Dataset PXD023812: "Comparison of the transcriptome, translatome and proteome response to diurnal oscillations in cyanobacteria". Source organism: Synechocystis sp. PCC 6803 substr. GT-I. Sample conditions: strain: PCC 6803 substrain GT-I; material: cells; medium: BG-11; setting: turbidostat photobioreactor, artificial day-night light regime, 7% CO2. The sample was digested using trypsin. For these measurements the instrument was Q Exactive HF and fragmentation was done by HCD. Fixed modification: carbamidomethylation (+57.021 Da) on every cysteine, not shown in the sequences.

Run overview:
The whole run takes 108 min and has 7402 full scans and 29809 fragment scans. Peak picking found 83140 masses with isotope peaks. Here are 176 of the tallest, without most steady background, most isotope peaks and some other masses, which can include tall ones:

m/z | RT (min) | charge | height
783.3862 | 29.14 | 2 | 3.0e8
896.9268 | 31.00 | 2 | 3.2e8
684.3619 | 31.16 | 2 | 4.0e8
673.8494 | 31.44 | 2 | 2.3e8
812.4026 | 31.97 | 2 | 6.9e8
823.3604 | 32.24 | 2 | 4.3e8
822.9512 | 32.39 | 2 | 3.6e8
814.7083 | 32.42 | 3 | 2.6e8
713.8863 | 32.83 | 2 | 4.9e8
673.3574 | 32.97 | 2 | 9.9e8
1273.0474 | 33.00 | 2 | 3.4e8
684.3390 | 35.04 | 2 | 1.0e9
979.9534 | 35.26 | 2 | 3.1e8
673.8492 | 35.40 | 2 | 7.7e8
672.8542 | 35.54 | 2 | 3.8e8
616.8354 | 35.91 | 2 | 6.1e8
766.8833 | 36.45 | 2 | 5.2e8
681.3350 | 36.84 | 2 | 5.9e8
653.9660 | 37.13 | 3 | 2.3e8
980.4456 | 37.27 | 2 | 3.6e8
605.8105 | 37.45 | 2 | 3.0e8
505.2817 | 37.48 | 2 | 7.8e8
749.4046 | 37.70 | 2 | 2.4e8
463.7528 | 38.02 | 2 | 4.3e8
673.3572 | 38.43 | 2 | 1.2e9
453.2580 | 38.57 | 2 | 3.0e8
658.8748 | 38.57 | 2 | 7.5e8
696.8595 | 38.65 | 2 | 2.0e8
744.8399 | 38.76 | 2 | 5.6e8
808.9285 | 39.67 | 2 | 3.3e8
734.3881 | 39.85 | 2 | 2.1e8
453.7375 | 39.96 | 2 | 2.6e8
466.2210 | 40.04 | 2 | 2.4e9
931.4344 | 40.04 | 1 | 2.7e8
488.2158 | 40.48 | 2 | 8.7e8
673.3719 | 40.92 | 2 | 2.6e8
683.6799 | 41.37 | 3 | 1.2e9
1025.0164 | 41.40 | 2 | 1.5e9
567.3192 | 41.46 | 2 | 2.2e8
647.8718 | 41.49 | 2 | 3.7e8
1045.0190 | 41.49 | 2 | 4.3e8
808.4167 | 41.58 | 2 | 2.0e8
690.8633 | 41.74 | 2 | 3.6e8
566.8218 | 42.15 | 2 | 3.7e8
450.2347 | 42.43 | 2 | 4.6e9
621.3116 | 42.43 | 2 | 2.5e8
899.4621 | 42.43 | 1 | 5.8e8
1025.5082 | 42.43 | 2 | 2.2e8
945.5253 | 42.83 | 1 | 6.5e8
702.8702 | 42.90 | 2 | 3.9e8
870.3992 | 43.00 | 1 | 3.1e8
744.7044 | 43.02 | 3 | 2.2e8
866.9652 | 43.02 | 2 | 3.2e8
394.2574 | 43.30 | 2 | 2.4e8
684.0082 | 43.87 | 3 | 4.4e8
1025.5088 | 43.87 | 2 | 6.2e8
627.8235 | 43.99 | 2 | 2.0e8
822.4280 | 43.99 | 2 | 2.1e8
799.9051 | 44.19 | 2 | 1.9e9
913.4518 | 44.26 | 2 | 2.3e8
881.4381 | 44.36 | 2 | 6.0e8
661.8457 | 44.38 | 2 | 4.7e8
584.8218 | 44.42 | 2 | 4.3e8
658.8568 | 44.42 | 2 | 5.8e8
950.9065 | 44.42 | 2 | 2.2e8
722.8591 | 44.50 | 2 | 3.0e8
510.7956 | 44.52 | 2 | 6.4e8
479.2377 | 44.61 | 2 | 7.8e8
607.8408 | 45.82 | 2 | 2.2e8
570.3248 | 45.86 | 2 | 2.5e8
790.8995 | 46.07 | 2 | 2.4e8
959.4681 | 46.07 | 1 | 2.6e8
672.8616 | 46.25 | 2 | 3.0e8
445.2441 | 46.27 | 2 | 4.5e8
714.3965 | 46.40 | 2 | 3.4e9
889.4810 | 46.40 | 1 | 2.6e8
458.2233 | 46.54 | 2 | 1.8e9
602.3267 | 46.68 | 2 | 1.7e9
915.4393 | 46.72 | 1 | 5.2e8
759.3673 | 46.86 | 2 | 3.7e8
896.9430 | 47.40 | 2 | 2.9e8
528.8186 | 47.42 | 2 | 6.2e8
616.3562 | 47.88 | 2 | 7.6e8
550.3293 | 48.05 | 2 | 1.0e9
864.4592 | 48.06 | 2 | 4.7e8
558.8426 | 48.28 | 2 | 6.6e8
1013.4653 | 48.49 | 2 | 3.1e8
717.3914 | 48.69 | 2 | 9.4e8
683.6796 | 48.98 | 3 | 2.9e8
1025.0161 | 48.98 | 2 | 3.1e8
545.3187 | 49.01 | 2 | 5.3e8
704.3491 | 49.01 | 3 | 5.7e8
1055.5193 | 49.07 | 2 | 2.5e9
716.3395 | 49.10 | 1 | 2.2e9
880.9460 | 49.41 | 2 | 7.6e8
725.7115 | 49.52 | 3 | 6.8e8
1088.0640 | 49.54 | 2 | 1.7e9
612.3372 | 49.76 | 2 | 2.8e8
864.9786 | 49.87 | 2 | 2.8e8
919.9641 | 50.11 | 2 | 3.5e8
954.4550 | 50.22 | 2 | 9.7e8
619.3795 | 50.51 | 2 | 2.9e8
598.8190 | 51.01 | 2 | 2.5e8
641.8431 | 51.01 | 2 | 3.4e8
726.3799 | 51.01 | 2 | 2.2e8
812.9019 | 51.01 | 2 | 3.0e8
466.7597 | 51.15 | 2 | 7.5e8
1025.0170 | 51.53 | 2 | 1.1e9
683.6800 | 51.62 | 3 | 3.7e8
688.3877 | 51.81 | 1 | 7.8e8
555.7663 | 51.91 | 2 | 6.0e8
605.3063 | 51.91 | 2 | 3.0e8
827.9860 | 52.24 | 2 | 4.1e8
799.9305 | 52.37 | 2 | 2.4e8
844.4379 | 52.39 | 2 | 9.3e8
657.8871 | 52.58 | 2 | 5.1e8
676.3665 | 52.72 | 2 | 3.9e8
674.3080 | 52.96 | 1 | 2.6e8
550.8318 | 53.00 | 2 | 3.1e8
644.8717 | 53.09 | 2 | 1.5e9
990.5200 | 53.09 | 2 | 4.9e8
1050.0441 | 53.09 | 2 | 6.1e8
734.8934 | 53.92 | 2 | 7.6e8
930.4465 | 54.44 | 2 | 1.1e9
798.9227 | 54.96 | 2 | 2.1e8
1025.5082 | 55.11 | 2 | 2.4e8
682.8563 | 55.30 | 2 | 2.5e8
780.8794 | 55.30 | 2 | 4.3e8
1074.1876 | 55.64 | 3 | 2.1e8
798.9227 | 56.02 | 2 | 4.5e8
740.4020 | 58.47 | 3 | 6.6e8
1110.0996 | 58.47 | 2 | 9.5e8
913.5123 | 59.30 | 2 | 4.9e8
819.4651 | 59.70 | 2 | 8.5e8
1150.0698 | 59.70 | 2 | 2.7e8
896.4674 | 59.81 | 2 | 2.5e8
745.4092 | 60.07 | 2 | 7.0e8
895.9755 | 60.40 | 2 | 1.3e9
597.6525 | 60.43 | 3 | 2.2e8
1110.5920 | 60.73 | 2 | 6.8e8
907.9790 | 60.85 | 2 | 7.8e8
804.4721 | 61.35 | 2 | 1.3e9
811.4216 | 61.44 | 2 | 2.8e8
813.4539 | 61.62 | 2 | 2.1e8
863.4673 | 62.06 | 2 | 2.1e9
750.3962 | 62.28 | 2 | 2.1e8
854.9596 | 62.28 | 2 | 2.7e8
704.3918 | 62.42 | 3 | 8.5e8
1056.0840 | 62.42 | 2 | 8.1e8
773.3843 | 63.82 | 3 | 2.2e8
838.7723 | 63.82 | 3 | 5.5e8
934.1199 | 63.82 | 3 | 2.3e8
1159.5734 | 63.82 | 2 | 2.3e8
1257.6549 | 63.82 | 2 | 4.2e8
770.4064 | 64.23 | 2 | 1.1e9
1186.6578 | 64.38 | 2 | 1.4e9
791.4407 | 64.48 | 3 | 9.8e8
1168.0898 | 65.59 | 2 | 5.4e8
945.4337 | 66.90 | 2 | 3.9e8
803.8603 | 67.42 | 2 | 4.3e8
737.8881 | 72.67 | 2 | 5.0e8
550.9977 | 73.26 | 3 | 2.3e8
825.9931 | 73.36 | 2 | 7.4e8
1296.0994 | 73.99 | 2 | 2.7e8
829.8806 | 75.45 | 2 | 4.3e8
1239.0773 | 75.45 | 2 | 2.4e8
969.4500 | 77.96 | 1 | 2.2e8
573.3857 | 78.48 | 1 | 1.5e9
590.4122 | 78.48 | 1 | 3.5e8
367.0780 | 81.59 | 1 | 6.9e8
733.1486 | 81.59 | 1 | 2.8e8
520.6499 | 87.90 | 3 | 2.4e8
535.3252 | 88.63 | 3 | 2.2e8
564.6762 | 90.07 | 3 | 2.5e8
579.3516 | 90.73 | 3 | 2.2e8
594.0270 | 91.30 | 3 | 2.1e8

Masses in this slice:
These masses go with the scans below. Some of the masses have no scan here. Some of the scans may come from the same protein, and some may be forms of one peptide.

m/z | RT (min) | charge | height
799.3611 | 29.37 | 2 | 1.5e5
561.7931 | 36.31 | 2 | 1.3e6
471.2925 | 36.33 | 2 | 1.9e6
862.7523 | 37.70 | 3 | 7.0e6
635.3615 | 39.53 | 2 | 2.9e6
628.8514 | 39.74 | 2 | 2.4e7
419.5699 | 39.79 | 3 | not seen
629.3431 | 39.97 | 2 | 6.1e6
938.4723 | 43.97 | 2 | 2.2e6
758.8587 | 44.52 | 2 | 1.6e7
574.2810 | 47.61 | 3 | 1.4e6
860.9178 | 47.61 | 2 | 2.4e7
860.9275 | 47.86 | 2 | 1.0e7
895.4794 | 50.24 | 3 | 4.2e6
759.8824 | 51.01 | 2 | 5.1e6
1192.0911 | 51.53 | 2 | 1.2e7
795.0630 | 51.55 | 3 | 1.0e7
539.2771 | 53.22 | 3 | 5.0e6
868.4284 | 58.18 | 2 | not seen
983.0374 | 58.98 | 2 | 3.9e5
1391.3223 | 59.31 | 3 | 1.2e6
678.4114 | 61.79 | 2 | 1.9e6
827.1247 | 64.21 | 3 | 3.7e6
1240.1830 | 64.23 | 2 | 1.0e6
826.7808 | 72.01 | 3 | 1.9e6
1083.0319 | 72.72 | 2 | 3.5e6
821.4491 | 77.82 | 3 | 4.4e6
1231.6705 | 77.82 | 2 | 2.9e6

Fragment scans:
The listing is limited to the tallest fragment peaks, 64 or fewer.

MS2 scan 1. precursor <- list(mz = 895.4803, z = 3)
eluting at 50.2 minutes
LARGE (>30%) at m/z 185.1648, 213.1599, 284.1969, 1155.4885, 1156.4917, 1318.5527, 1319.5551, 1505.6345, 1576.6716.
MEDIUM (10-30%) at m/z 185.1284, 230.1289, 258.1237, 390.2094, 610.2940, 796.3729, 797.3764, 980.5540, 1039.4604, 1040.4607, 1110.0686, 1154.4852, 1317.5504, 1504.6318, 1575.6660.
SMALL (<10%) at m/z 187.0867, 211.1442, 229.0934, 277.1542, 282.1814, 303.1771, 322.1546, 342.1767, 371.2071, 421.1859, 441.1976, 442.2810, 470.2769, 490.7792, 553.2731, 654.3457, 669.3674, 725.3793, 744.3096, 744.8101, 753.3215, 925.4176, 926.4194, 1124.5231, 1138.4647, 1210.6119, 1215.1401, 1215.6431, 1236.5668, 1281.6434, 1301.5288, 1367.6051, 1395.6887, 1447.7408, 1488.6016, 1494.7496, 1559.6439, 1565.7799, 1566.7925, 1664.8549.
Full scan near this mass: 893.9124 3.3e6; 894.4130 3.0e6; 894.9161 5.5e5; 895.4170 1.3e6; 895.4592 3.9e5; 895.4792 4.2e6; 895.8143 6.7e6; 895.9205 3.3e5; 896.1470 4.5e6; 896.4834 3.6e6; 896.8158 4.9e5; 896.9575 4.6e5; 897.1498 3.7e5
Peak labels: b2 = 185.1284, y9^2 = 490.7792, y6 = 669.3674, y9 = 980.5540, y21^2 = 1110.0686, y11 = 1210.6119, y23^2 = 1215.1401, y23^2+i = 1215.6431, y12 = 1281.6434, y13 = 1395.6887, y14 = 1494.7496, y15 = 1565.7799, y15+i = 1566.7925, y16 = 1664.8549
Best hit: AIAPLPENTIVAVNADDPTLSHLGQK [0.90]
Source protein: Lipid II isoglutaminyl synthase (glutamine-hydrolyzing) subunit MurT (murT, P74303)
Probable co-eluting peptide: VIAWYDNEWGYSQR, charge 2, m/z 893.91; its peaks: b2 = 213.1599, b3 = 284.1969, y2 = 303.1771, y3 = 390.2094, b4 = 470.2769, y4 = 553.2731, y5 = 610.2940, y6 = 796.3729, y7 = 925.4176, y8 = 1039.4604, y9 = 1154.4852, y10 = 1317.5504

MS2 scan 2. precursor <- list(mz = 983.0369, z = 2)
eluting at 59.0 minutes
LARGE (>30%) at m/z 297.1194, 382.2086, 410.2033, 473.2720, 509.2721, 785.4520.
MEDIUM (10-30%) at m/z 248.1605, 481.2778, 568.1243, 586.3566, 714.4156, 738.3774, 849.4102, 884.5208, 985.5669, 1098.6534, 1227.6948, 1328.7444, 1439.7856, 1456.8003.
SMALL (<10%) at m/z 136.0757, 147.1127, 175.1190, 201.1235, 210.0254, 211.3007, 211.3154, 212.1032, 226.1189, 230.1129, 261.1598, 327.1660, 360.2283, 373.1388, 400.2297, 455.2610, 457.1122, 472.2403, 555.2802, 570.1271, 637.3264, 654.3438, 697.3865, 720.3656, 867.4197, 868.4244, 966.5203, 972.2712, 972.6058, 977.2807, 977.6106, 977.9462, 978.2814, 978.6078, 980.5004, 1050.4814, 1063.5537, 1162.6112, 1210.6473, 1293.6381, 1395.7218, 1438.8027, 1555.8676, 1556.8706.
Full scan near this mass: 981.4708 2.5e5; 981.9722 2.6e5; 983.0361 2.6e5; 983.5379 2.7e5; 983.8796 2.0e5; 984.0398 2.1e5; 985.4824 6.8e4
Peak labels: y1 = 147.1127, internal TV = 201.1235, internal QT-H2O = 212.1032, internal PQ = 226.1189, internal QT = 230.1129, y2 = 248.1605, b3 = 297.1194, internal PQT = 327.1660, a4 = 382.2086, b4 = 410.2033, y4-H2O = 455.2610, internal QTEL = 472.2403, y4 = 473.2720, a5 = 481.2778, b5 = 509.2721, y5 = 586.3566, b6 = 637.3264, y6-NH3 = 697.3865, y6 = 714.4156, b7-H2O = 720.3656, b7 = 738.3774, y7 = 785.4520, b8-H2O = 849.4102, b8 = 867.4197, y8 = 884.5208, b9 = 980.5004, y9 = 985.5669, y10 = 1098.6534, b11-H2O = 1162.6112, y11 = 1227.6948, y12 = 1328.7444, y13-H2O = 1438.8027, y13-NH3 = 1439.7856, y13 = 1456.8003, y14 = 1555.8676, y14+i = 1556.8706
Best hit: [Gln->pyro-Glu]-QGQLVQTELTVAQLPQTK [0.99]
Source protein: Uncharacterized isomerase slr1019 (slr1019, P73125)

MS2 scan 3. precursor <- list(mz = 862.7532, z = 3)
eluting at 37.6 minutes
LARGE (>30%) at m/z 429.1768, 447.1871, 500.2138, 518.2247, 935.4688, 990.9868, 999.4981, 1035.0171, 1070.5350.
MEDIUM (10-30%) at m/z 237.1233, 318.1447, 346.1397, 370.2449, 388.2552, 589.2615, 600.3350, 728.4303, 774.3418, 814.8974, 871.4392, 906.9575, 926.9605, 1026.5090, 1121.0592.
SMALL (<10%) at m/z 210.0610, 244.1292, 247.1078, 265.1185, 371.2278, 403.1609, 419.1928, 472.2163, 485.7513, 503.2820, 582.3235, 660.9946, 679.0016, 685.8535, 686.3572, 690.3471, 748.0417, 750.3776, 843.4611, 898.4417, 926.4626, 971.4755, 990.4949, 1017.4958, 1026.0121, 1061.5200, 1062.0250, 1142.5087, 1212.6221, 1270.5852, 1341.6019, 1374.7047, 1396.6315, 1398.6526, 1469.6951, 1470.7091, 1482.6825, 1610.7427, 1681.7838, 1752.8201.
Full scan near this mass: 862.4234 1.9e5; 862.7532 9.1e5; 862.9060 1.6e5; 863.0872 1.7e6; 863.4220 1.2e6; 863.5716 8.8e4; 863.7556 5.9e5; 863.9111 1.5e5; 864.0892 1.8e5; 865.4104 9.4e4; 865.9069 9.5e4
Peak labels: b4 = 472.2163, y17^2 = 971.4755, y20^2 = 1121.0592
Best hit: TNQQGNVNARNREEDPDILGSEK selected as M+2 [0.40]
Source protein: Uncharacterized protein (ssl8003, Q6ZE89), if the peptide is right

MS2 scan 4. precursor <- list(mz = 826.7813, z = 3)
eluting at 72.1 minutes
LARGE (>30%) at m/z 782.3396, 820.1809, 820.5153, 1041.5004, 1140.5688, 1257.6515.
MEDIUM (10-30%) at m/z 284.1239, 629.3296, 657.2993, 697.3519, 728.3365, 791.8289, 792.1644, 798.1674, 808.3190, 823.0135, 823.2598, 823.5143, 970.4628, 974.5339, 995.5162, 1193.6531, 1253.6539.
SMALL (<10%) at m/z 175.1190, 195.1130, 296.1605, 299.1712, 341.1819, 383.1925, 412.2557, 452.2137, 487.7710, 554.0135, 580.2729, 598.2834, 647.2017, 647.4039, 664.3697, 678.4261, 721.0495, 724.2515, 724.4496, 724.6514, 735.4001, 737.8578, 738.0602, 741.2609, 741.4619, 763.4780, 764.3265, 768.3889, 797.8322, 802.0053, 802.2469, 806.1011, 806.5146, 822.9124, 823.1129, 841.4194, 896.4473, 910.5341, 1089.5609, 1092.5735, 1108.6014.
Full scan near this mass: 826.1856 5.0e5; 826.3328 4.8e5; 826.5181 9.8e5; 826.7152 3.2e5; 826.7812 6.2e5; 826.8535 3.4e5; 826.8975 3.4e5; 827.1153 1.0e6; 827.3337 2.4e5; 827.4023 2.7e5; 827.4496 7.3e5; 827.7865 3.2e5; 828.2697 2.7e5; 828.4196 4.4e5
Peak labels: internal PAD = 284.1239, b3 = 296.1605, internal QVA = 299.1712, b4 = 383.1925, internal AQVL = 412.2557, b5-H2O = 452.2137, y10^2 = 487.7710, b6-H2O = 580.2729, b6 = 598.2834, y13^2 = 629.3296, y6 = 664.3697, b7 = 697.3519, y7 = 735.4001, b8 = 768.3889, b9 = 896.4473, y10-CH4SO = 910.5341, y10 = 974.5339, b10 = 995.5162, y11 = 1089.5609, b11 = 1108.6014, y13-CH4SO = 1193.6531, y13 = 1257.6515
Best hit: [Gln->pyro-Glu]-QLASSQVAQVLIPADPAAAASVLM[Oxidation]K [0.99]
Source protein: Sensory transduction histidine kinase (slr0073, Q55788)

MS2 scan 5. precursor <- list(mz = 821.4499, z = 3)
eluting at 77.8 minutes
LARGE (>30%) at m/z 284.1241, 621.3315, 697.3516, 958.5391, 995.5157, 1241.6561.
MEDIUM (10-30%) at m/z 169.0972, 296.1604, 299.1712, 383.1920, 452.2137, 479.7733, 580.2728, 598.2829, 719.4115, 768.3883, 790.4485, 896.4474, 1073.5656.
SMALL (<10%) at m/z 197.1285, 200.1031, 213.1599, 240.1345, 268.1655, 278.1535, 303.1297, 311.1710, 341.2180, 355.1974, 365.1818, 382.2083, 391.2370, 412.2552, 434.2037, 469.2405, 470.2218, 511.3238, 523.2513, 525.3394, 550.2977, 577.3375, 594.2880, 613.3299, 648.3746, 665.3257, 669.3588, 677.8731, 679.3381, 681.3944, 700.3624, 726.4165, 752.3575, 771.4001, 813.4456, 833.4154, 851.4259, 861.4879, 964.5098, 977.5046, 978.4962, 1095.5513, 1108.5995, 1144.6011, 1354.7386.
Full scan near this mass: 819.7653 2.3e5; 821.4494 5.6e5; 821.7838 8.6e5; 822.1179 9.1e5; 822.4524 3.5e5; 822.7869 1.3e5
Compared with scan 4, the neutral mass is about 15.99 Da lighter. The peaks in common include that scan's b3, b4, b6, b7, b8, b9, b10 and b11. Shifted by that mass, divided by the ion's charge: scan 4's y6 to 648.3746, y7 to 719.4115, y10 to 958.5391, y10^2 to 479.7733, y11 to 1073.5656.
Peak labels: internal PA = 169.0972, a2 = 197.1285, internal AQ = 200.1031, internal VL = 213.1599, internal PAA = 240.1345, a3 = 268.1655, y2 = 278.1535, internal PAD = 284.1241, b3 = 296.1604, internal QVA = 299.1712, internal SSQ = 303.1297, internal PAAA = 311.1710, internal QVL = 341.2180, a4 = 355.1974, b4-H2O = 365.1818, internal PAAAA = 382.2083, b4 = 383.1920, y3 = 391.2370, internal AQVL = 412.2552, b5-H2O = 452.2137, internal PAAAAS = 469.2405, b5 = 470.2218, y10^2 = 479.7733, internal PADPAA = 523.2513, y5 = 577.3375, b6-H2O = 580.2728, b6 = 598.2829, y13^2 = 621.3315, y6 = 648.3746, y14-NH3^2 = 669.3588, y14^2 = 677.8731, b7-H2O = 679.3381, b7 = 697.3516, y7 = 719.4115, b8 = 768.3883, y8 = 790.4485, y9 = 861.4879, b9 = 896.4474, y10 = 958.5391, b10-H2O = 977.5046, b10-NH3 = 978.4962, b10 = 995.5157, y11 = 1073.5656, b11 = 1108.5995, y12 = 1144.6011, y13 = 1241.6561, y14 = 1354.7386
Best hit: [Gln->pyro-Glu]-QLASSQVAQVLIPADPAAAASVLMK [0.99]
Source protein: Sensory transduction histidine kinase (slr0073, Q55788)

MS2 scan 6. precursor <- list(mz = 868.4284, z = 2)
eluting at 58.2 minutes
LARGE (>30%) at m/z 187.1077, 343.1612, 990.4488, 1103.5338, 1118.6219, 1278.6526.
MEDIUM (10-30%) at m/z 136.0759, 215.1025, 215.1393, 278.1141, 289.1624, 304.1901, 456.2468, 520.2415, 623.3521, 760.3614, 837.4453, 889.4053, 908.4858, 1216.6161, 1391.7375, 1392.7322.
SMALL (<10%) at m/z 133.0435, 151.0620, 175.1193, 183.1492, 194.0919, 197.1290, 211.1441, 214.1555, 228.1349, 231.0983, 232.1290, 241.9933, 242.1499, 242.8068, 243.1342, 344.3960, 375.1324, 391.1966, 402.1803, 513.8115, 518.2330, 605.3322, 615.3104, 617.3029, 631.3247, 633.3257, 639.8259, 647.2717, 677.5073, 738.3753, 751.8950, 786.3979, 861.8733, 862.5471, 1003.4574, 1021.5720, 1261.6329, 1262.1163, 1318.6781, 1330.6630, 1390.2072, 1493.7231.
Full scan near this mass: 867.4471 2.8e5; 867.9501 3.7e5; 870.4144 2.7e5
Peak labels: imm. Y = 136.0759, y1 = 175.1193, a2 = 215.1393, b2 = 243.1342, y2 = 289.1624, internal IYN = 391.1966, y4 = 518.2330, b4 = 520.2415, a5 = 605.3322, b5-H2O = 615.3104, b5 = 633.3257, y5 = 647.2717, y6 = 760.3614, y7 = 889.4053, y8 = 990.4488, y9 = 1103.5338, y10 = 1216.6161, y11 = 1330.6630, y12 = 1493.7231
Best hit: EIYNLITEIENDNR [0.99]
Source protein: Sll1239 protein (sll1239, P74001)
Probable co-eluting peptide: DVQICPIAVDTTVFR, charge 2, m/z 867.45; its peaks: b2 = 215.1025, b3 = 343.1612, b4 = 456.2468, y5 = 623.3521, y6 = 738.3753, y7 = 837.4453, y8 = 908.4858, y9 = 1021.5720, y10 = 1118.6219, y11 = 1278.6526, y12 = 1391.7375

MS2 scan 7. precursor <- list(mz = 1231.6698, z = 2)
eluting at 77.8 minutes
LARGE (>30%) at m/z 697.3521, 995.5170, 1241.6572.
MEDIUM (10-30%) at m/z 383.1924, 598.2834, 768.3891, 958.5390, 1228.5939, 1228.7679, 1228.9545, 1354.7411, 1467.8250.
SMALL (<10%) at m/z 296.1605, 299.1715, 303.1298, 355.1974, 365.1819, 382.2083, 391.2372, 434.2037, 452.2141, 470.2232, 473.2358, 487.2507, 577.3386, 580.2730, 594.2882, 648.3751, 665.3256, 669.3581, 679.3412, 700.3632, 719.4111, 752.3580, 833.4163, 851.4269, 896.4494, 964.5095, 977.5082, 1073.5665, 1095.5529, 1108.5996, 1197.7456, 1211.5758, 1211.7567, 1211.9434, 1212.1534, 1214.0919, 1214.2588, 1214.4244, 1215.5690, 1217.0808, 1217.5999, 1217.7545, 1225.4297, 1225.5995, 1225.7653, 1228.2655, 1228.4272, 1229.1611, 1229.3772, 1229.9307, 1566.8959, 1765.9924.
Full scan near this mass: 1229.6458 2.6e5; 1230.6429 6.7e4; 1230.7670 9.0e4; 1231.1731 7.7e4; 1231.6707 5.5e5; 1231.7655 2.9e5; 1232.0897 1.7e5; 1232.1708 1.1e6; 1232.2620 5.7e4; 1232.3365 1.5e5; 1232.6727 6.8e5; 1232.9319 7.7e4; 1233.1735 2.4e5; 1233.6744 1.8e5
Same neutral mass as scan 5, in a different charge state and at about the same time. Shared peaks include scan 5's y3, y5, y6, y7, y10, y11, y13 and y14.
Peak labels: b3 = 296.1605, internal QVA = 299.1715, internal SSQ = 303.1298, a4 = 355.1974, b4-H2O = 365.1819, internal PAAAA = 382.2083, b4 = 383.1924, y3 = 391.2372, b5-H2O = 452.2141, b5 = 470.2232, y5 = 577.3386, b6-H2O = 580.2730, b6 = 598.2834, y6 = 648.3751, y14-NH3^2 = 669.3581, b7-H2O = 679.3412, b7 = 697.3521, y7 = 719.4111, b8 = 768.3891, b9 = 896.4494, y10 = 958.5390, b10-H2O = 977.5082, b10 = 995.5170, y11 = 1073.5665, b11 = 1108.5996, y13 = 1241.6572, y14 = 1354.7411, y15 = 1467.8250, y16 = 1566.8959, y18 = 1765.9924
Best hit: [Gln->pyro-Glu]-QLASSQVAQVLIPADPAAAASVLMK [0.99]
Source protein: Sensory transduction histidine kinase (slr0073, Q55788)

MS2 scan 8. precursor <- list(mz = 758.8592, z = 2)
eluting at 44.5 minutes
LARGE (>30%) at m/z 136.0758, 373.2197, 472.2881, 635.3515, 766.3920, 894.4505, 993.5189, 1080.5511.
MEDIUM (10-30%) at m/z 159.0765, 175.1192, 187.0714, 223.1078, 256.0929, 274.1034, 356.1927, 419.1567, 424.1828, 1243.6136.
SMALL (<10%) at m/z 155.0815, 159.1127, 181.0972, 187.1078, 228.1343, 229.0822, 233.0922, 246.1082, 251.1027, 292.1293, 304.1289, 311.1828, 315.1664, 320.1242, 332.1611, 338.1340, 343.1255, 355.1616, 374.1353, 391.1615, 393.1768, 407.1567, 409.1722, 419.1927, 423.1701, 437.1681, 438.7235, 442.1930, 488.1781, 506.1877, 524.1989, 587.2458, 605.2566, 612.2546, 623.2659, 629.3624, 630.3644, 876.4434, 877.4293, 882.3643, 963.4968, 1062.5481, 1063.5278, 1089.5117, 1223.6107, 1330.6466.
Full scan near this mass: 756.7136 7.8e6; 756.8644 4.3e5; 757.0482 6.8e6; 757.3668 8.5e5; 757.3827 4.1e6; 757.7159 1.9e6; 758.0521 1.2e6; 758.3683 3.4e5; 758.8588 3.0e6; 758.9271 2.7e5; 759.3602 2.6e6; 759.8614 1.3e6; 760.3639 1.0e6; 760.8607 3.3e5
Peak labels: imm. Y = 136.0758, a2 = 159.0765, internal SV-CO = 159.1127, y1 = 175.1192, b2 = 187.0714, internal SV = 187.1078, internal SY-CO = 223.1078, internal VQ = 228.1343, internal SY-H2O = 233.0922, a3 = 246.1082, internal SY = 251.1027, b3-H2O = 256.0929, b3 = 274.1034, internal SVQ = 315.1664, internal SYS-H2O = 320.1242, internal SYS = 338.1340, y3-NH3 = 356.1927, y3 = 373.2197, a4 = 409.1722, b4-H2O = 419.1567, internal QMY = 423.1701, b4 = 437.1681, y7-H2O^2 = 438.7235, y4 = 472.2881, b5-H2O = 506.1877, b5 = 524.1989, b6-H2O = 605.2566, b6 = 623.2659, y5 = 635.3515, y6 = 766.3920, y7-H2O = 876.4434, y7-NH3 = 877.4293, b8 = 882.3643, y7 = 894.4505, y8 = 993.5189, y9-H2O = 1062.5481, y9-NH3 = 1063.5278, y9 = 1080.5511, y10 = 1243.6136, y11 = 1330.6466
Best hit: DASYSVQMYVPTR [0.99]
Source protein: DNA-directed RNA polymerase subunit beta (rpoB, P77965)

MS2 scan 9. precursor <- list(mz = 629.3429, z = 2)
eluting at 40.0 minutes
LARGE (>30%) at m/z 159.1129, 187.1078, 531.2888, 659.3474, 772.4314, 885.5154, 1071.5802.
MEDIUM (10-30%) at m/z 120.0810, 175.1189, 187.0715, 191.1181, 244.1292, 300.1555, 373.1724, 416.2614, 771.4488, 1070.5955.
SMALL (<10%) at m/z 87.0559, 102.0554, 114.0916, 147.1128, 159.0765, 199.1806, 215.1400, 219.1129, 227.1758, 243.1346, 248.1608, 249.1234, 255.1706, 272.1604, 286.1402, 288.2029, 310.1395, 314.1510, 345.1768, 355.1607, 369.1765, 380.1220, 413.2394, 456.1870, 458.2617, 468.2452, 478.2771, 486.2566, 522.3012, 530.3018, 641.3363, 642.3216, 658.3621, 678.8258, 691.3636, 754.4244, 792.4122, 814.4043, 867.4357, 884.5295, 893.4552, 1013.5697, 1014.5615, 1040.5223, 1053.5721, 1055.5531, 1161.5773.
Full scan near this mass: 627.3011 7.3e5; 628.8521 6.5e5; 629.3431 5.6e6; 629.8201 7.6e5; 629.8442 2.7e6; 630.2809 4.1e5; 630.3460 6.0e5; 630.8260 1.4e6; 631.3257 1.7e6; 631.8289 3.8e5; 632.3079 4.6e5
Peak labels: imm. E = 102.0554, internal GE-CO = 159.0765, a2 = 159.1129, y1 = 175.1189, internal GE = 187.0715, b2 = 187.1078, internal LL-CO = 199.1806, internal EL-CO = 215.1400, internal LL = 227.1758, internal EL = 243.1346, b3 = 244.1292, internal VGE = 286.1402, y2 = 288.2029, internal GEL = 300.1555, a4 = 345.1768, b4-H2O = 355.1607, b4 = 373.1724, internal GELL = 413.2394, y3 = 416.2614, a5 = 458.2617, b5-H2O = 468.2452, b5 = 486.2566, y4 = 531.2888, y5-NH3 = 642.3216, y5 = 659.3474, y6 = 772.4314, y7 = 885.5154, y8 = 1014.5615, y9-H2O = 1053.5721, y9 = 1071.5802
Best hit: SVGELLQN[Deamidated]QIR [0.98]
Source protein: DNA-directed RNA polymerase subunit beta (rpoB, P77965)

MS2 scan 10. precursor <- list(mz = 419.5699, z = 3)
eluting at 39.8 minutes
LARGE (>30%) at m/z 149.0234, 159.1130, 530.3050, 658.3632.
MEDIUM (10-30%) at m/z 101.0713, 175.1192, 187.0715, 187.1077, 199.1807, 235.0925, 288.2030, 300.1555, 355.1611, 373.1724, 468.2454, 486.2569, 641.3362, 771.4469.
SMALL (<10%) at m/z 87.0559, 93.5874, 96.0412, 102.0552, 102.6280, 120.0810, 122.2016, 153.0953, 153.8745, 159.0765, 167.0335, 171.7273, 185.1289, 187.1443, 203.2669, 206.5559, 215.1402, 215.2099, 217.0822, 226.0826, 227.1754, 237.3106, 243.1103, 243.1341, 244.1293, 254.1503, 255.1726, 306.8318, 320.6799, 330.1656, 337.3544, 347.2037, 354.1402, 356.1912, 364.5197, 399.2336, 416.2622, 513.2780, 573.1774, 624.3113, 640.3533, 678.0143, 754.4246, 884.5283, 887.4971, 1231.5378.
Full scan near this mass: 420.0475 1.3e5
Against scan 9, the neutral mass is about 0.98 Da lighter. The peaks in common include that scan's b2, b3, b4, b5, y1, y2 and y3. Shifted by that mass: that scan's y4 to 530.3050, y5 to 658.3632, y6 to 771.4469, y7 to 884.5283.
Peak labels: imm. N = 87.0559, imm. Q = 101.0713, imm. E = 102.0552, internal GE-CO = 159.0765, a2 = 159.1130, y1 = 175.1192, internal GE = 187.0715, b2 = 187.1077, internal LL-CO = 199.1807, internal EL-CO = 215.1402, internal LL = 227.1754, internal QN = 243.1103, internal EL = 243.1341, b3 = 244.1293, y2 = 288.2030, internal GEL = 300.1555, b4-H2O = 355.1611, internal LQN = 356.1912, b4 = 373.1724, y3-NH3 = 399.2336, y3 = 416.2622, b5-H2O = 468.2454, b5 = 486.2569, y4-NH3 = 513.2780, y4 = 530.3050, y5-NH3 = 641.3362, y5 = 658.3632, y6-NH3 = 754.4246, y6 = 771.4469, y7 = 884.5283
Best hit: SVGELLQNQIR [0.99]
Source protein: DNA-directed RNA polymerase subunit beta (rpoB, P77965)

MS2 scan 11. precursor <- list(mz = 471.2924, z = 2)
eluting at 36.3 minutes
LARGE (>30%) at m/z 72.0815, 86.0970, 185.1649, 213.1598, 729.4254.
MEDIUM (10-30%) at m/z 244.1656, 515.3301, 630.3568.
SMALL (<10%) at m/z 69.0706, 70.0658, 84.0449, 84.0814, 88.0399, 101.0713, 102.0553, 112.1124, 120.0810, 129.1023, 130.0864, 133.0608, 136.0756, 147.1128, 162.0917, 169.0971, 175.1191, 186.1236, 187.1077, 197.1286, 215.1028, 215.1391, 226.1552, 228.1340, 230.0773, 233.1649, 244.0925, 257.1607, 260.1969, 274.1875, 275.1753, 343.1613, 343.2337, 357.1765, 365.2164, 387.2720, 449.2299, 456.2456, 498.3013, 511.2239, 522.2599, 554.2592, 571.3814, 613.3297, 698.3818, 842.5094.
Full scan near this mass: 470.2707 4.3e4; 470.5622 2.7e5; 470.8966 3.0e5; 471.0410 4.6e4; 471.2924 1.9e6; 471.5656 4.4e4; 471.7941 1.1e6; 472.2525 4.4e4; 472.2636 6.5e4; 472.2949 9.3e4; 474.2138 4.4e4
Peak labels: imm. V = 72.0815, imm. Q-NH3 = 84.0449, imm. L/I = 86.0970, imm. Q = 101.0713, y1 = 175.1191, a2 = 185.1649, internal VN[Deamidated]-CO = 187.1077, b2 = 213.1598, internal VN[Deamidated] = 215.1028, internal N[Deamidated]Q = 244.0925, y2-NH3 = 257.1607, y2 = 274.1875, internal VN[Deamidated]Q = 343.1613, internal N[Deamidated]QI = 357.1765, y6^2 = 365.2164, y3 = 387.2720, internal IVN[Deamidated]Q = 456.2456, y4-NH3 = 498.3013, y4 = 515.3301, y5-NH3 = 613.3297, y5 = 630.3568, y6 = 729.4254, y7 = 842.5094
Best hit: VIVN[Deamidated]QIVR [0.99]
Source protein: DNA-directed RNA polymerase subunit beta (rpoB, P77965)

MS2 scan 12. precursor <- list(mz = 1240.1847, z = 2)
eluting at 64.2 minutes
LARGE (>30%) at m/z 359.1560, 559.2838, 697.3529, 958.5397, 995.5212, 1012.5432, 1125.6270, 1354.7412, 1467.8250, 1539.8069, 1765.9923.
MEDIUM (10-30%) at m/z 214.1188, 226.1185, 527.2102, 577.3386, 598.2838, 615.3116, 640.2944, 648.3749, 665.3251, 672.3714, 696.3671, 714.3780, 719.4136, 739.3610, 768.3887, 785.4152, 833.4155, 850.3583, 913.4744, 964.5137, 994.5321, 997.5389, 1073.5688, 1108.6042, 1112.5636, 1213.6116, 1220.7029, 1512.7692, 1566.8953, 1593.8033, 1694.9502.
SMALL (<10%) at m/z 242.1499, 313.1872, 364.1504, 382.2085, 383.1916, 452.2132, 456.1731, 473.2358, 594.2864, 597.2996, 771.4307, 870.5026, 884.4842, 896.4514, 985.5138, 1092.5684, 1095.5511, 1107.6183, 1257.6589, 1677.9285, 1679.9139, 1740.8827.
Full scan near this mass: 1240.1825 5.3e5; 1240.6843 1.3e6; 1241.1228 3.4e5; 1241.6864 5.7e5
Against scan 5, the neutral mass is about 17.03 Da heavier. Recurring here: that scan's y5, y6, y7, y10, y11 and y14. Moved by the same mass: that scan's b3 to 313.1872, b6 to 615.3116, b7 to 714.3780, b8 to 785.4152, b9 to 913.4744.
Peak labels: internal AAA = 214.1188, b2 = 242.1499, b3 = 313.1872, b4-H2O = 382.2085, b4-NH3 = 383.1916, internal PADPA = 452.2132, y5 = 577.3386, b6-H2O = 597.2996, b6-NH3 = 598.2838, b6 = 615.3116, y6 = 648.3749, b7-H2O = 696.3671, b7-NH3 = 697.3529, b7 = 714.3780, y7 = 719.4136, b8-NH3 = 768.3887, b8 = 785.4152, b9-NH3 = 896.4514, b9 = 913.4744, y10 = 958.5397, b10-H2O = 994.5321, b10-NH3 = 995.5212, b10 = 1012.5432, y11 = 1073.5688, b11-H2O = 1107.6183, b11-NH3 = 1108.6042, b11 = 1125.6270, b12-H2O = 1220.7029, y14 = 1354.7412, y15 = 1467.8250, y16 = 1566.8953, y17-NH3 = 1677.9285, y17 = 1694.9502, y18 = 1765.9923
Best hit: QLASSQVAQVLIPADPAAAASVLMK [0.99]
Source protein: Sensory transduction histidine kinase (slr0073, Q55788)

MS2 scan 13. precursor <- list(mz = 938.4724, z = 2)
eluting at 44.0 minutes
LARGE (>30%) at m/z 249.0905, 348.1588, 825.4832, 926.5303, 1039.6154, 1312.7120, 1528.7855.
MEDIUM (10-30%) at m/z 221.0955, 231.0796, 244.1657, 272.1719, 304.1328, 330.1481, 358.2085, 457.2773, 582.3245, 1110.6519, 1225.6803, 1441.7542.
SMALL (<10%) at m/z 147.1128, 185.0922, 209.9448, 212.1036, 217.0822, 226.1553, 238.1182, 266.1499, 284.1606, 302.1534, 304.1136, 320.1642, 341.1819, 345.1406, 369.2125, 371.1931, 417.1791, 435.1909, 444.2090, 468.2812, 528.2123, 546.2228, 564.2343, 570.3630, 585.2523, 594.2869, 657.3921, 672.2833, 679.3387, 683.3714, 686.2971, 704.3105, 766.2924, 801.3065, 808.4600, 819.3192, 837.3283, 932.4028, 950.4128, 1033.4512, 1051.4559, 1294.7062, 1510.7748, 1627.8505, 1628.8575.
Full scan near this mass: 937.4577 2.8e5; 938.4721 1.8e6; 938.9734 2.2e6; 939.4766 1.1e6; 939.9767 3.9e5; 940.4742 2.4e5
Peak labels: y1 = 147.1128, b2-CH4SO = 185.0922, internal NP = 212.1036, internal SE = 217.0822, a2 = 221.0955, y2-H2O = 226.1553, b2-H2O = 231.0796, y2 = 244.1657, b2 = 249.0905, b3-CH4SO = 284.1606, internal SES = 304.1136, a3 = 320.1642, b3-H2O = 330.1481, y3-NH3 = 341.1819, b3 = 348.1588, y3 = 358.2085, internal PASL = 369.2125, b4-CH4SO = 371.1931, b4-H2O = 417.1791, b4 = 435.1909, y4 = 457.2773, internal PASLV = 468.2812, b5-H2O = 546.2228, b5 = 564.2343, y5 = 570.3630, internal PASLVN = 582.3245, y6 = 657.3921, b7 = 766.2924, y8-NH3 = 808.4600, b8-H2O = 819.3192, y8 = 825.4832, b8 = 837.3283, y9 = 926.5303, b9-H2O = 932.4028, b9 = 950.4128, b10-H2O = 1033.4512, y10 = 1039.6154, b10 = 1051.4559, y11 = 1110.6519, y12 = 1225.6803, y13-H2O = 1294.7062, y13 = 1312.7120, y14 = 1441.7542, y15-H2O = 1510.7748, y15 = 1528.7855, y16 = 1627.8505, y16+i = 1628.8575
Best hit: M[Oxidation]TVSESDALTPASLVNPK [0.99]
Source protein: DNA-directed RNA polymerase subunit beta (rpoB, P77965)

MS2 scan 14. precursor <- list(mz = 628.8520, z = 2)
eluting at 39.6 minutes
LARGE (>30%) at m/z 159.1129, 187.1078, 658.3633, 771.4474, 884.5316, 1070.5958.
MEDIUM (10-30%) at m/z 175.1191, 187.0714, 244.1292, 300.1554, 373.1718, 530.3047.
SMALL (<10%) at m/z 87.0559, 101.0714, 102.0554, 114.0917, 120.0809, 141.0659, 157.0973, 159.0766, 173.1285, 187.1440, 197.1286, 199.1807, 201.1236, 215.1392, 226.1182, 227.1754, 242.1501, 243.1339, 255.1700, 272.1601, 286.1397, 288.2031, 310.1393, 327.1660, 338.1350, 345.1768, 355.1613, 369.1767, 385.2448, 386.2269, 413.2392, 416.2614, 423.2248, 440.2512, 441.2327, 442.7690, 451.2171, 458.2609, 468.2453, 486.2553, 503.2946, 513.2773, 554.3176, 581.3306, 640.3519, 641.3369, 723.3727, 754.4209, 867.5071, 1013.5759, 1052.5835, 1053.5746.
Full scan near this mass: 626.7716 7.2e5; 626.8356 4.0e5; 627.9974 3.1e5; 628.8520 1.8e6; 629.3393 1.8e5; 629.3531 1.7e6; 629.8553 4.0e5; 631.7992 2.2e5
Same neutral mass as scan 10, in a different charge state and at about the same time. Shared peaks include scan 10's b5, y1, y2, y3, y4, y5, y6 and y7.
Peak labels: imm. N = 87.0559, imm. Q = 101.0714, imm. E = 102.0554, internal VG = 157.0973, internal GE-CO = 159.0766, a2 = 159.1129, y1 = 175.1191, internal GE = 187.0714, b2 = 187.1078, internal LL-CO = 199.1807, internal EL-CO = 215.1392, b3-H2O = 226.1182, internal LL = 227.1754, internal LQ = 242.1501, internal EL = 243.1339, b3 = 244.1292, internal VGE = 286.1397, y2 = 288.2031, internal GEL = 300.1554, a4 = 345.1768, b4-H2O = 355.1613, b4 = 373.1718, y6^2 = 386.2269, internal GELL = 413.2392, y3 = 416.2614, y7^2 = 442.7690, a5 = 458.2609, b5-H2O = 468.2453, b5 = 486.2553, y4-NH3 = 513.2773, y4 = 530.3047, b6-H2O = 581.3306, y5-NH3 = 641.3369, y5 = 658.3633, y6-NH3 = 754.4209, y6 = 771.4474, y7-NH3 = 867.5071, y7 = 884.5316, y8 = 1013.5759, y9-H2O = 1052.5835, y9-NH3 = 1053.5746, y9 = 1070.5958
Best hit: SVGELLQNQIR [0.99]
Source protein: DNA-directed RNA polymerase subunit beta (rpoB, P77965)

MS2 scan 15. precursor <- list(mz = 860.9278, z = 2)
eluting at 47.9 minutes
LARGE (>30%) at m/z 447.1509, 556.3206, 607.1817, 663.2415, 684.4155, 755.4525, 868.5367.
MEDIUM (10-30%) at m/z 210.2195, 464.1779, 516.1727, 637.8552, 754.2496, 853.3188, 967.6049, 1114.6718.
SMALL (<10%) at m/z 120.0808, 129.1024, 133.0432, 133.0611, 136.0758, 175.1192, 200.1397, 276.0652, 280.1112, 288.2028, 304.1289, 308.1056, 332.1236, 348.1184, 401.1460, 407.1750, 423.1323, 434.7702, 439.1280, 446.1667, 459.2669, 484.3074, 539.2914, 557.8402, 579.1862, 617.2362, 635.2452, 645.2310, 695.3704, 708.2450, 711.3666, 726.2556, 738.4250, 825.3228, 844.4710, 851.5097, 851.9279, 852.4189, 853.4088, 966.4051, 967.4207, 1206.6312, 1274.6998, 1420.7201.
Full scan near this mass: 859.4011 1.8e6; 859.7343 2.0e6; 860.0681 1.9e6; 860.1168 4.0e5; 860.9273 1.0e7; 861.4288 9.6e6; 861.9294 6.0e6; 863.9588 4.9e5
Peak labels: imm. F = 120.0808, imm. C(cam) = 133.0432, imm. Y = 136.0758, y1 = 175.1192, internal AK = 200.1397, internal DC = 276.0652, internal CF-CO = 280.1112, y2 = 288.2028, a3 = 304.1289, internal CF = 308.1056, b3 = 332.1236, internal CFV = 407.1750, internal DCF = 423.1323, y8^2 = 434.7702, internal YDC = 439.1280, b4 = 447.1509, y4 = 459.2669, y9^2 = 484.3074, y5-NH3 = 539.2914, y5 = 556.3206, y10^2 = 557.8402, a5 = 579.1862, b5 = 607.1817, y11^2 = 637.8552, y6 = 684.4155, y12^2 = 695.3704, a6 = 726.2556, y7-NH3 = 738.4250, b6 = 754.2496, y7 = 755.4525, a7 = 825.3228, y8-NH3 = 851.5097, precursor-H2O^2 = 851.9279, precursor-NH3^2 = 852.4189, b7 = 853.3188, y8 = 868.5367, b8 = 966.4051, y9 = 967.6049, y10 = 1114.6718, y11 = 1274.6998
Best hit: [Gln->pyro-Glu]-QGYDCFVLAKPGNIR [0.99]
Source protein: Sensory transduction histidine kinase (slr0073, Q55788)

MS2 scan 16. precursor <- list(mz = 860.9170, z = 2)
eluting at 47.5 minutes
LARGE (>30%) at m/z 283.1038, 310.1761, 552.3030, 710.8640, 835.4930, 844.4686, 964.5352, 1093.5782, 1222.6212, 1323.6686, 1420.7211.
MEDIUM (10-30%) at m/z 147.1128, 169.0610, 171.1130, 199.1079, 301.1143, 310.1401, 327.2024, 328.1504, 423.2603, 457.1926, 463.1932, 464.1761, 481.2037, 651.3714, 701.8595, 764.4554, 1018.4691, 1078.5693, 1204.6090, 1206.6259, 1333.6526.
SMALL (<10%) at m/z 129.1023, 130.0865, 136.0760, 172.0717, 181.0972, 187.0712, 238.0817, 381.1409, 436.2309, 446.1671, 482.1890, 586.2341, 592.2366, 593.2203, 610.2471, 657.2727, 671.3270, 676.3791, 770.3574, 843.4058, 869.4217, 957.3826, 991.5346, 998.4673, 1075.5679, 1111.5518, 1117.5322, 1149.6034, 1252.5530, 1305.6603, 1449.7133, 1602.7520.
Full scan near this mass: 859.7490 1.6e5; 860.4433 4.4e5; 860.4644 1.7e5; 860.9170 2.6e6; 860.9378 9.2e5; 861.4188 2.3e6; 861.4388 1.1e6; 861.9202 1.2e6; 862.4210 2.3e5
Peak labels: y1-H2O = 129.1023, y1-NH3 = 130.0865, imm. Y = 136.0760, y1 = 147.1128, b2-H2O = 169.0610, internal PT-CO = 171.1130, internal GN = 172.0717, internal PT-H2O = 181.0972, b2 = 187.0712, internal PT = 199.1079, b3-H2O = 283.1038, b3 = 301.1143, internal PTE-H2O = 310.1401, y2 = 310.1761, internal PTE = 328.1504, b4-NH3 = 381.1409, y3 = 423.2603, internal PTEE = 457.1926, b5-H2O = 481.2037, b5-NH3 = 482.1890, y4 = 552.3030, internal PTEEE = 586.2341, b6-H2O = 610.2471, y5 = 651.3714, internal PTEEEA = 657.2727, y12-H2O^2 = 701.8595, y12^2 = 710.8640, y6 = 764.4554, y7 = 835.4930, b9 = 957.3826, y8 = 964.5352, y9-H2O = 1075.5679, y9 = 1093.5782, y10-H2O = 1204.6090, y10 = 1222.6212, y11-H2O = 1305.6603, y11 = 1323.6686, y12 = 1420.7211
Best hit: EGNPTEEEALVELYK [0.99]
Source protein: DNA-directed RNA polymerase subunit beta (rpoB, P77965)

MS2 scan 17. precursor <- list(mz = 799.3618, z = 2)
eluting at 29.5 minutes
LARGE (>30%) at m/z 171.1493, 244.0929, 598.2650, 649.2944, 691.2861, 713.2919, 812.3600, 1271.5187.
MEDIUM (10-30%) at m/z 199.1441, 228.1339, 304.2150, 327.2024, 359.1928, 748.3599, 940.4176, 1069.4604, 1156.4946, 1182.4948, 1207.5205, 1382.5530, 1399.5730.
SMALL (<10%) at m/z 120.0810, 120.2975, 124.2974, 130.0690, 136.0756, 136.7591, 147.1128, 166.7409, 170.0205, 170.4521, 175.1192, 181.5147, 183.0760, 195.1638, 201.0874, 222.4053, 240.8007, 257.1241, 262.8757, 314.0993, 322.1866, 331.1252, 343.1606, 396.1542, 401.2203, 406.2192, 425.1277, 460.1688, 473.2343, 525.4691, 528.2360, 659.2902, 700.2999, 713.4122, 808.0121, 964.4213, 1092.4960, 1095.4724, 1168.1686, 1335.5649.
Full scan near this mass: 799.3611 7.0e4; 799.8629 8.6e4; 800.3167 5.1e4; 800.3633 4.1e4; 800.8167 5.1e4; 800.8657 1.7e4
Peak labels: imm. F = 120.0810, a2 = 171.1493, y1 = 175.1192, b2 = 199.1441, internal VQ = 228.1339, internal QD = 244.0929, y2 = 322.1866, b3 = 327.2024, internal QDS = 331.1252, internal VQD = 343.1606, internal QDSE = 460.1688, y4 = 598.2650, y5-CH4SO = 649.2944, y11-H2O^2 = 691.2861, y11^2 = 700.2999, y5 = 713.2919, y6-CH4SO = 748.3599, y6 = 812.3600, y7 = 940.4176, y8 = 1069.4604, y9-CH4SO = 1092.4960, y9 = 1156.4946, y10-CH4SO = 1207.5205, y10 = 1271.5187, y11-NH3 = 1382.5530, y11 = 1399.5730
Best hit: VVQDSEQVN[Deamidated]EM[Oxidation]FR [0.99]
Source protein: Sensory transduction histidine kinase (slr0073, Q55788)

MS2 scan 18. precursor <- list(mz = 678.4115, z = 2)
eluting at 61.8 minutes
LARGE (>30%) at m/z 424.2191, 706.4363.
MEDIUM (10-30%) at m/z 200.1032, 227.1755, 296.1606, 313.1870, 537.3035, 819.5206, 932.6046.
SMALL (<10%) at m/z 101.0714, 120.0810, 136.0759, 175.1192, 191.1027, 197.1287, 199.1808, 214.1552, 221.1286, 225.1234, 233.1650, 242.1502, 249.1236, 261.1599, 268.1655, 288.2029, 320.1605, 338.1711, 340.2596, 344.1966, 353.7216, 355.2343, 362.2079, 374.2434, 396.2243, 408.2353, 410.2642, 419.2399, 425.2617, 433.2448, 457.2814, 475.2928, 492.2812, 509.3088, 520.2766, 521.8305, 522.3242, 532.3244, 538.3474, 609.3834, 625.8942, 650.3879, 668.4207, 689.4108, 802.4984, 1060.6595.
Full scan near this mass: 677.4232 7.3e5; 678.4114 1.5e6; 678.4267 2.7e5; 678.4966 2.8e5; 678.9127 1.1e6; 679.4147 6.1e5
Peak labels: imm. Q = 101.0714, y1 = 175.1192, a2 = 197.1287, internal LL-CO = 199.1808, internal AQ = 200.1032, internal QL-CO = 214.1552, b2 = 225.1234, internal LL = 227.1755, internal QL = 242.1502, a3 = 268.1655, y2 = 288.2029, b3 = 296.1606, internal IAQ = 313.1870, y6^2 = 353.7216, internal QLL = 355.2343, a4 = 396.2243, y3-NH3 = 408.2353, y7^2 = 410.2642, internal PAIH = 419.2399, b4 = 424.2191, y3 = 425.2617, a5 = 509.3088, b5-NH3 = 520.2766, y9-NH3^2 = 522.3242, internal PAIHI = 532.3244, b5 = 537.3035, y4 = 538.3474, y5 = 609.3834, b6 = 650.3879, y6-NH3 = 689.4108, y6 = 706.4363, y7-NH3 = 802.4984, y7 = 819.5206, y8 = 932.6046, y9 = 1060.6595
Best hit: [Gln->pyro-Glu]-QIAQLLPAIHIR [0.99]
Source protein: gluconokinase (slr0207, Q55779)

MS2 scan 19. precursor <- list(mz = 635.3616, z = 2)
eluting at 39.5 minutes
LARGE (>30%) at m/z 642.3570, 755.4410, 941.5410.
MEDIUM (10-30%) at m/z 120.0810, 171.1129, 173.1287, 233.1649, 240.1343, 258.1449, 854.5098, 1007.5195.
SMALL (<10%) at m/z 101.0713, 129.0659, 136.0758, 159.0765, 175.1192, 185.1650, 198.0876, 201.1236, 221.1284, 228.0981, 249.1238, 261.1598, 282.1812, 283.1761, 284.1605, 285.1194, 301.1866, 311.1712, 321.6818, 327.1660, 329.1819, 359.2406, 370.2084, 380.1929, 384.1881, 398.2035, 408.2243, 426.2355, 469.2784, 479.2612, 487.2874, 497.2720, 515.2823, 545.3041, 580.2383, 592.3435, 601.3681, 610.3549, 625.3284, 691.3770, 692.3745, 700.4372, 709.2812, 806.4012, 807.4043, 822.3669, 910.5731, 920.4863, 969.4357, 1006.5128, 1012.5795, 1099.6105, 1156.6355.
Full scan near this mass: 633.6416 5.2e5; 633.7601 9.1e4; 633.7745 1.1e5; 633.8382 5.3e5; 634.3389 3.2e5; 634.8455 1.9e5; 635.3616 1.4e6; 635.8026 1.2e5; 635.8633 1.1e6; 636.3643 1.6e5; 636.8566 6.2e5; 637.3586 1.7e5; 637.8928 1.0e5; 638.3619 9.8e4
Peak labels: internal SA = 159.0765, b2 = 171.1129, y1 = 175.1192, b3-H2O = 240.1343, b3 = 258.1449, a4 = 301.1866, b4-H2O = 311.1712, y6^2 = 321.6818, b4 = 329.1819, y3 = 359.2406, b5-H2O = 398.2035, a6 = 487.2874, b6-H2O = 497.2720, b6 = 515.2823, y5 = 545.3041, b7-H2O = 610.3549, y6-NH3 = 625.3284, y6 = 642.3570, y7 = 755.4410, y8 = 854.5098, y9 = 941.5410, y10 = 1012.5795, y11 = 1099.6105, y12 = 1156.6355
Best hit: LGSASVLPGEIAR [0.99]
Source protein: Lipid II isoglutaminyl synthase (glutamine-hydrolyzing) subunit MurT (murT, P74303)

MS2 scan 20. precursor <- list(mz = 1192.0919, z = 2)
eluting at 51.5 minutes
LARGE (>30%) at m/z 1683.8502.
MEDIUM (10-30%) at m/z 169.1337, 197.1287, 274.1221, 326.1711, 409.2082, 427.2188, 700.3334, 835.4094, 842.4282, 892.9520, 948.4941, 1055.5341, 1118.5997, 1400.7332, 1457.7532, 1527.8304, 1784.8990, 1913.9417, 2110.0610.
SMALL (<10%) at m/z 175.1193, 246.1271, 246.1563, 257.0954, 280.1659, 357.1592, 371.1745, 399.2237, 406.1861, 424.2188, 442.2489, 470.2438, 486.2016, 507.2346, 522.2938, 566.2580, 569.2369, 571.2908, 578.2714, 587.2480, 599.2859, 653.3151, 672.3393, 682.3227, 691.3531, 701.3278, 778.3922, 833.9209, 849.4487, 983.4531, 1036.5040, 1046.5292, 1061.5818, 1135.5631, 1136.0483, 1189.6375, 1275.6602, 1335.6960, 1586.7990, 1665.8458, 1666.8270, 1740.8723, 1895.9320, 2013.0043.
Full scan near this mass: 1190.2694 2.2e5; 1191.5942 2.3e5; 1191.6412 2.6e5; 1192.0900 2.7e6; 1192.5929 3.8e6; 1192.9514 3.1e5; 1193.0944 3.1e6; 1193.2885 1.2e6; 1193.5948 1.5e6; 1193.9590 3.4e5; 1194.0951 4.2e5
Peak labels: internal PV-CO = 169.1337, y1 = 175.1193, internal PV = 197.1287, a2 = 246.1271, y2 = 246.1563, b2 = 274.1221, internal PVE = 326.1711, internal CPV = 357.1592, b3 = 371.1745, y3 = 406.1861, internal PVET = 427.2188, a4 = 442.2489, b4 = 470.2438, internal CPVE = 486.2016, y4 = 507.2346, internal PEGPNA = 566.2580, a5 = 571.2908, y5 = 578.2714, b5 = 599.2859, internal PVETPE = 653.3151, a6 = 672.3393, b6-H2O = 682.3227, y6 = 691.3531, b6 = 700.3334, y7 = 778.3922, y17-NH3^2 = 833.9209, y8 = 835.4094, y17^2 = 842.4282, y18^2 = 892.9520, y9 = 948.4941, b9 = 983.4531, y21-H2O^2 = 1046.5292, y21^2 = 1055.5341, y10 = 1061.5818, y11 = 1118.5997, y12 = 1189.6375, y14 = 1400.7332, y15 = 1457.7532, y16 = 1586.7990, y17-H2O = 1665.8458, y17-NH3 = 1666.8270, y17 = 1683.8502, y18 = 1784.8990, y19-H2O = 1895.9320, y19 = 1913.9417, y20 = 2013.0043, y21 = 2110.0610
Best hit: ICPVETPEGPNAGLIGSLATCAR [0.99]
Source protein: DNA-directed RNA polymerase subunit beta (rpoB, P77965)

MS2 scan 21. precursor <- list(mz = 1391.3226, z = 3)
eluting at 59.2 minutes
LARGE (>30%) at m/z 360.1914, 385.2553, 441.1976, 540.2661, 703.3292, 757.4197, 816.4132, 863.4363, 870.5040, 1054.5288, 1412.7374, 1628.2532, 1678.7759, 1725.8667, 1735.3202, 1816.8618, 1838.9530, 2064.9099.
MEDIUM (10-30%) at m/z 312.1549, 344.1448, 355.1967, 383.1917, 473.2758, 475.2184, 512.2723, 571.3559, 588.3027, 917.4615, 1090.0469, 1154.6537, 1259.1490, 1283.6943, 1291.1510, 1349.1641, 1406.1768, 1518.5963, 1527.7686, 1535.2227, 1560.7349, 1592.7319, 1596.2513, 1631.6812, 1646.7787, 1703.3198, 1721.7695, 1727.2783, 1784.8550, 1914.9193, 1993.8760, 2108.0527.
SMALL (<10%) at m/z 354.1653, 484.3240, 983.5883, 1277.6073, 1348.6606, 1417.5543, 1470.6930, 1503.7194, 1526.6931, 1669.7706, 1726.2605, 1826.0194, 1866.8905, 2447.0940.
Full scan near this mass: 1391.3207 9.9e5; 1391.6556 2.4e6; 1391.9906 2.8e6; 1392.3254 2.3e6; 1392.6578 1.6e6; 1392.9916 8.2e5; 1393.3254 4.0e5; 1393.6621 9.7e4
Peak labels: internal DPV = 312.1549, b3 = 344.1448, internal PVY = 360.1914, internal PGDI = 383.1917, y3 = 385.2553, b4 = 441.1976, internal PVYL = 473.2758, internal DPVY = 475.2184, y4 = 484.3240, a5 = 512.2723, b5 = 540.2661, y5 = 571.3559, b6 = 703.3292, y7 = 757.4197, b7 = 816.4132, y16^2 = 863.4363, y8 = 870.5040, b8 = 917.4615, y9 = 983.5883, y20^2 = 1054.5288, y21^2 = 1090.0469, y11 = 1154.6537, y24-CH4SO^2 = 1259.1490, y12 = 1283.6943, y24^2 = 1291.1510, y25^2 = 1348.6606, y25^2+i = 1349.1641, y26^2 = 1406.1768, y13 = 1412.7374, y27^2 = 1470.6930, y28-NH3^2 = 1526.6931, y14 = 1527.7686, y28^2 = 1535.2227, y29-CH4SO^2 = 1560.7349, y29^2 = 1592.7319, y30-CH4SO^2 = 1596.2513, y30^2 = 1628.2532, y31-CH4SO^2 = 1646.7787, y31-H2O^2 = 1669.7706, y31^2 = 1678.7759, y32-CH4SO^2 = 1703.3198, y16 = 1725.8667, y32^2 = 1735.3202, y33-CH4SO^2 = 1784.8550, y33^2 = 1816.8618, y17 = 1838.9530, y35^2 = 1914.9193, b17 = 1993.8760, b18 = 2064.9099, y20 = 2108.0527, b22 = 2447.0940
Best hit: DLDPVYLTADEEDDM[Oxidation]RVAPGDIPTDEEGNIIGESVPIR [0.99]
Source protein: DNA-directed RNA polymerase subunit beta (rpoB, P77965)

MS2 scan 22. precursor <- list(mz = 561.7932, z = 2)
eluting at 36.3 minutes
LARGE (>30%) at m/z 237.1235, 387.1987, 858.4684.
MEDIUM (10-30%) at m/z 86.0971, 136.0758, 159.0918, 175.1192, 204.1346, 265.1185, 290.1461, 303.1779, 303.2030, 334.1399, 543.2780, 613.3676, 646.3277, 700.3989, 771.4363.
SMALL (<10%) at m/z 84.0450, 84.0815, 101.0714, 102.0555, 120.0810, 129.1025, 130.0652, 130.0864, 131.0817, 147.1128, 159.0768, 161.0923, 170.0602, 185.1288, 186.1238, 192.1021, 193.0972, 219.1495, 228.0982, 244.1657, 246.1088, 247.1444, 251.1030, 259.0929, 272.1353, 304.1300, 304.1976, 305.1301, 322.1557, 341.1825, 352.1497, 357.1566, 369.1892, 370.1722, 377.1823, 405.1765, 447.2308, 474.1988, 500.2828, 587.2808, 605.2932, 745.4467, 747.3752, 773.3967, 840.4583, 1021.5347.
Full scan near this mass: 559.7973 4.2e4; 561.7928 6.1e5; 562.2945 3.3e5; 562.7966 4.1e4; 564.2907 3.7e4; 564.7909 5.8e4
Peak labels: imm. L/I = 86.0971, internal SA-CO = 131.0817, imm. Y = 136.0758, internal SA = 159.0768, y1 = 175.1192, internal SAS-H2O = 228.0982, a2 = 237.1235, internal SAS = 246.1088, internal YS = 251.1030, b2 = 265.1185, y2-H2O = 272.1353, y2 = 290.1461, b3-H2O = 334.1399, b3 = 352.1497, y3-H2O = 369.1892, y3-NH3 = 370.1722, y3 = 387.1987, b4-H2O = 405.1765, y4 = 500.2828, b6-H2O = 605.2932, y5 = 613.3676, y6 = 700.3989, y7 = 771.4363, y8-H2O = 840.4583, y8 = 858.4684, y9 = 1021.5347
Best hit: TYSASLIPN[Deamidated]R [0.95]
Source protein: DNA-directed RNA polymerase subunit beta (rpoB, P77965)

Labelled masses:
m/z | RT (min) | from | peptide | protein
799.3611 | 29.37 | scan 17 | VVQDSEQVN[Deamidated]EM[Oxidation]FR | Sensory transduction histidine kinase (Q55788)
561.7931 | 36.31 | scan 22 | TYSASLIPN[Deamidated]R | rpoB
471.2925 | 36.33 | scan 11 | VIVN[Deamidated]QIVR | rpoB
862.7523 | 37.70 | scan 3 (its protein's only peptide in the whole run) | TNQQGNVNARNREEDPDILGSEK selected as M+2 (only a guess) | Uncharacterized protein (Q6ZE89), if the peptide is right (rests on one peptide)
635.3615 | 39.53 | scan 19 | LGSASVLPGEIAR | murT
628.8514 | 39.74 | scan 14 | SVGELLQNQIR | rpoB
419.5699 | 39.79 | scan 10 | SVGELLQNQIR | rpoB
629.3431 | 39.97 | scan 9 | SVGELLQN[Deamidated]QIR | rpoB
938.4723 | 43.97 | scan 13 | M[Oxidation]TVSESDALTPASLVNPK | rpoB
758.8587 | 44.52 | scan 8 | DASYSVQMYVPTR | rpoB
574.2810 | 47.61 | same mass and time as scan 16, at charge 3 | EGNPTEEEALVELYK | rpoB
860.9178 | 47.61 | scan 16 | EGNPTEEEALVELYK | rpoB
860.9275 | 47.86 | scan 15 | [Gln->pyro-Glu]-QGYDCFVLAKPGNIR | Sensory transduction histidine kinase (Q55788)
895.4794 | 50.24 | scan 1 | AIAPLPENTIVAVNADDPTLSHLGQK | murT
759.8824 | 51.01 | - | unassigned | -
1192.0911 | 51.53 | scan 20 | ICPVETPEGPNAGLIGSLATCAR | rpoB
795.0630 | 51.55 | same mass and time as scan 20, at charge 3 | ICPVETPEGPNAGLIGSLATCAR | rpoB
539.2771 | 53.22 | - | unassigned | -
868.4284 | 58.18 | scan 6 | EIYNLITEIENDNR | Sll1239 protein (P74001)
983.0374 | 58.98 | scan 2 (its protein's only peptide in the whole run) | [Gln->pyro-Glu]-QGQLVQTELTVAQLPQTK | slr1019 (rests on one peptide)
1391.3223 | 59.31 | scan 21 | DLDPVYLTADEEDDM[Oxidation]RVAPGDIPTDEEGNIIGESVPIR | rpoB
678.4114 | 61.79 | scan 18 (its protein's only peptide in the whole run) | [Gln->pyro-Glu]-QIAQLLPAIHIR | gluconokinase (Q55779) (rests on one peptide)
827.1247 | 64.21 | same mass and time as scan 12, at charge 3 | QLASSQVAQVLIPADPAAAASVLMK | Sensory transduction histidine kinase (Q55788)
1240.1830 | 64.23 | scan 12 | QLASSQVAQVLIPADPAAAASVLMK | Sensory transduction histidine kinase (Q55788)
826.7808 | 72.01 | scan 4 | [Gln->pyro-Glu]-QLASSQVAQVLIPADPAAAASVLM[Oxidation]K | Sensory transduction histidine kinase (Q55788)
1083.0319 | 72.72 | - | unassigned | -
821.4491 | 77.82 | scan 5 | [Gln->pyro-Glu]-QLASSQVAQVLIPADPAAAASVLMK | Sensory transduction histidine kinase (Q55788)
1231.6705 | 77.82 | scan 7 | [Gln->pyro-Glu]-QLASSQVAQVLIPADPAAAASVLMK | Sensory transduction histidine kinase (Q55788)

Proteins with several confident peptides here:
- Scans 1 and 19: 2 peptides of Lipid II isoglutaminyl synthase (glutamine-hydrolyzing) subunit MurT (murT, P74303). These scans cover residues 31-43 and 167-192 of its 459 residues.
- Scans 4, 5, 7, 12, 15 and 17: 3 peptides of Sensory transduction histidine kinase (slr0073, Q55788). These scans cover residues 44-56, 252-266 and 273-297 of its 315 residues.
- Scans 8, 9, 10, 11, 13, 14, 16, 20, 21 and 22: 8 peptides of DNA-directed RNA polymerase subunit beta (rpoB, P77965). These scans cover residues 70-82, 118-125, 142-151, 208-222, 309-319, 333-350, 412-434 and 456-493 of its 1102 residues.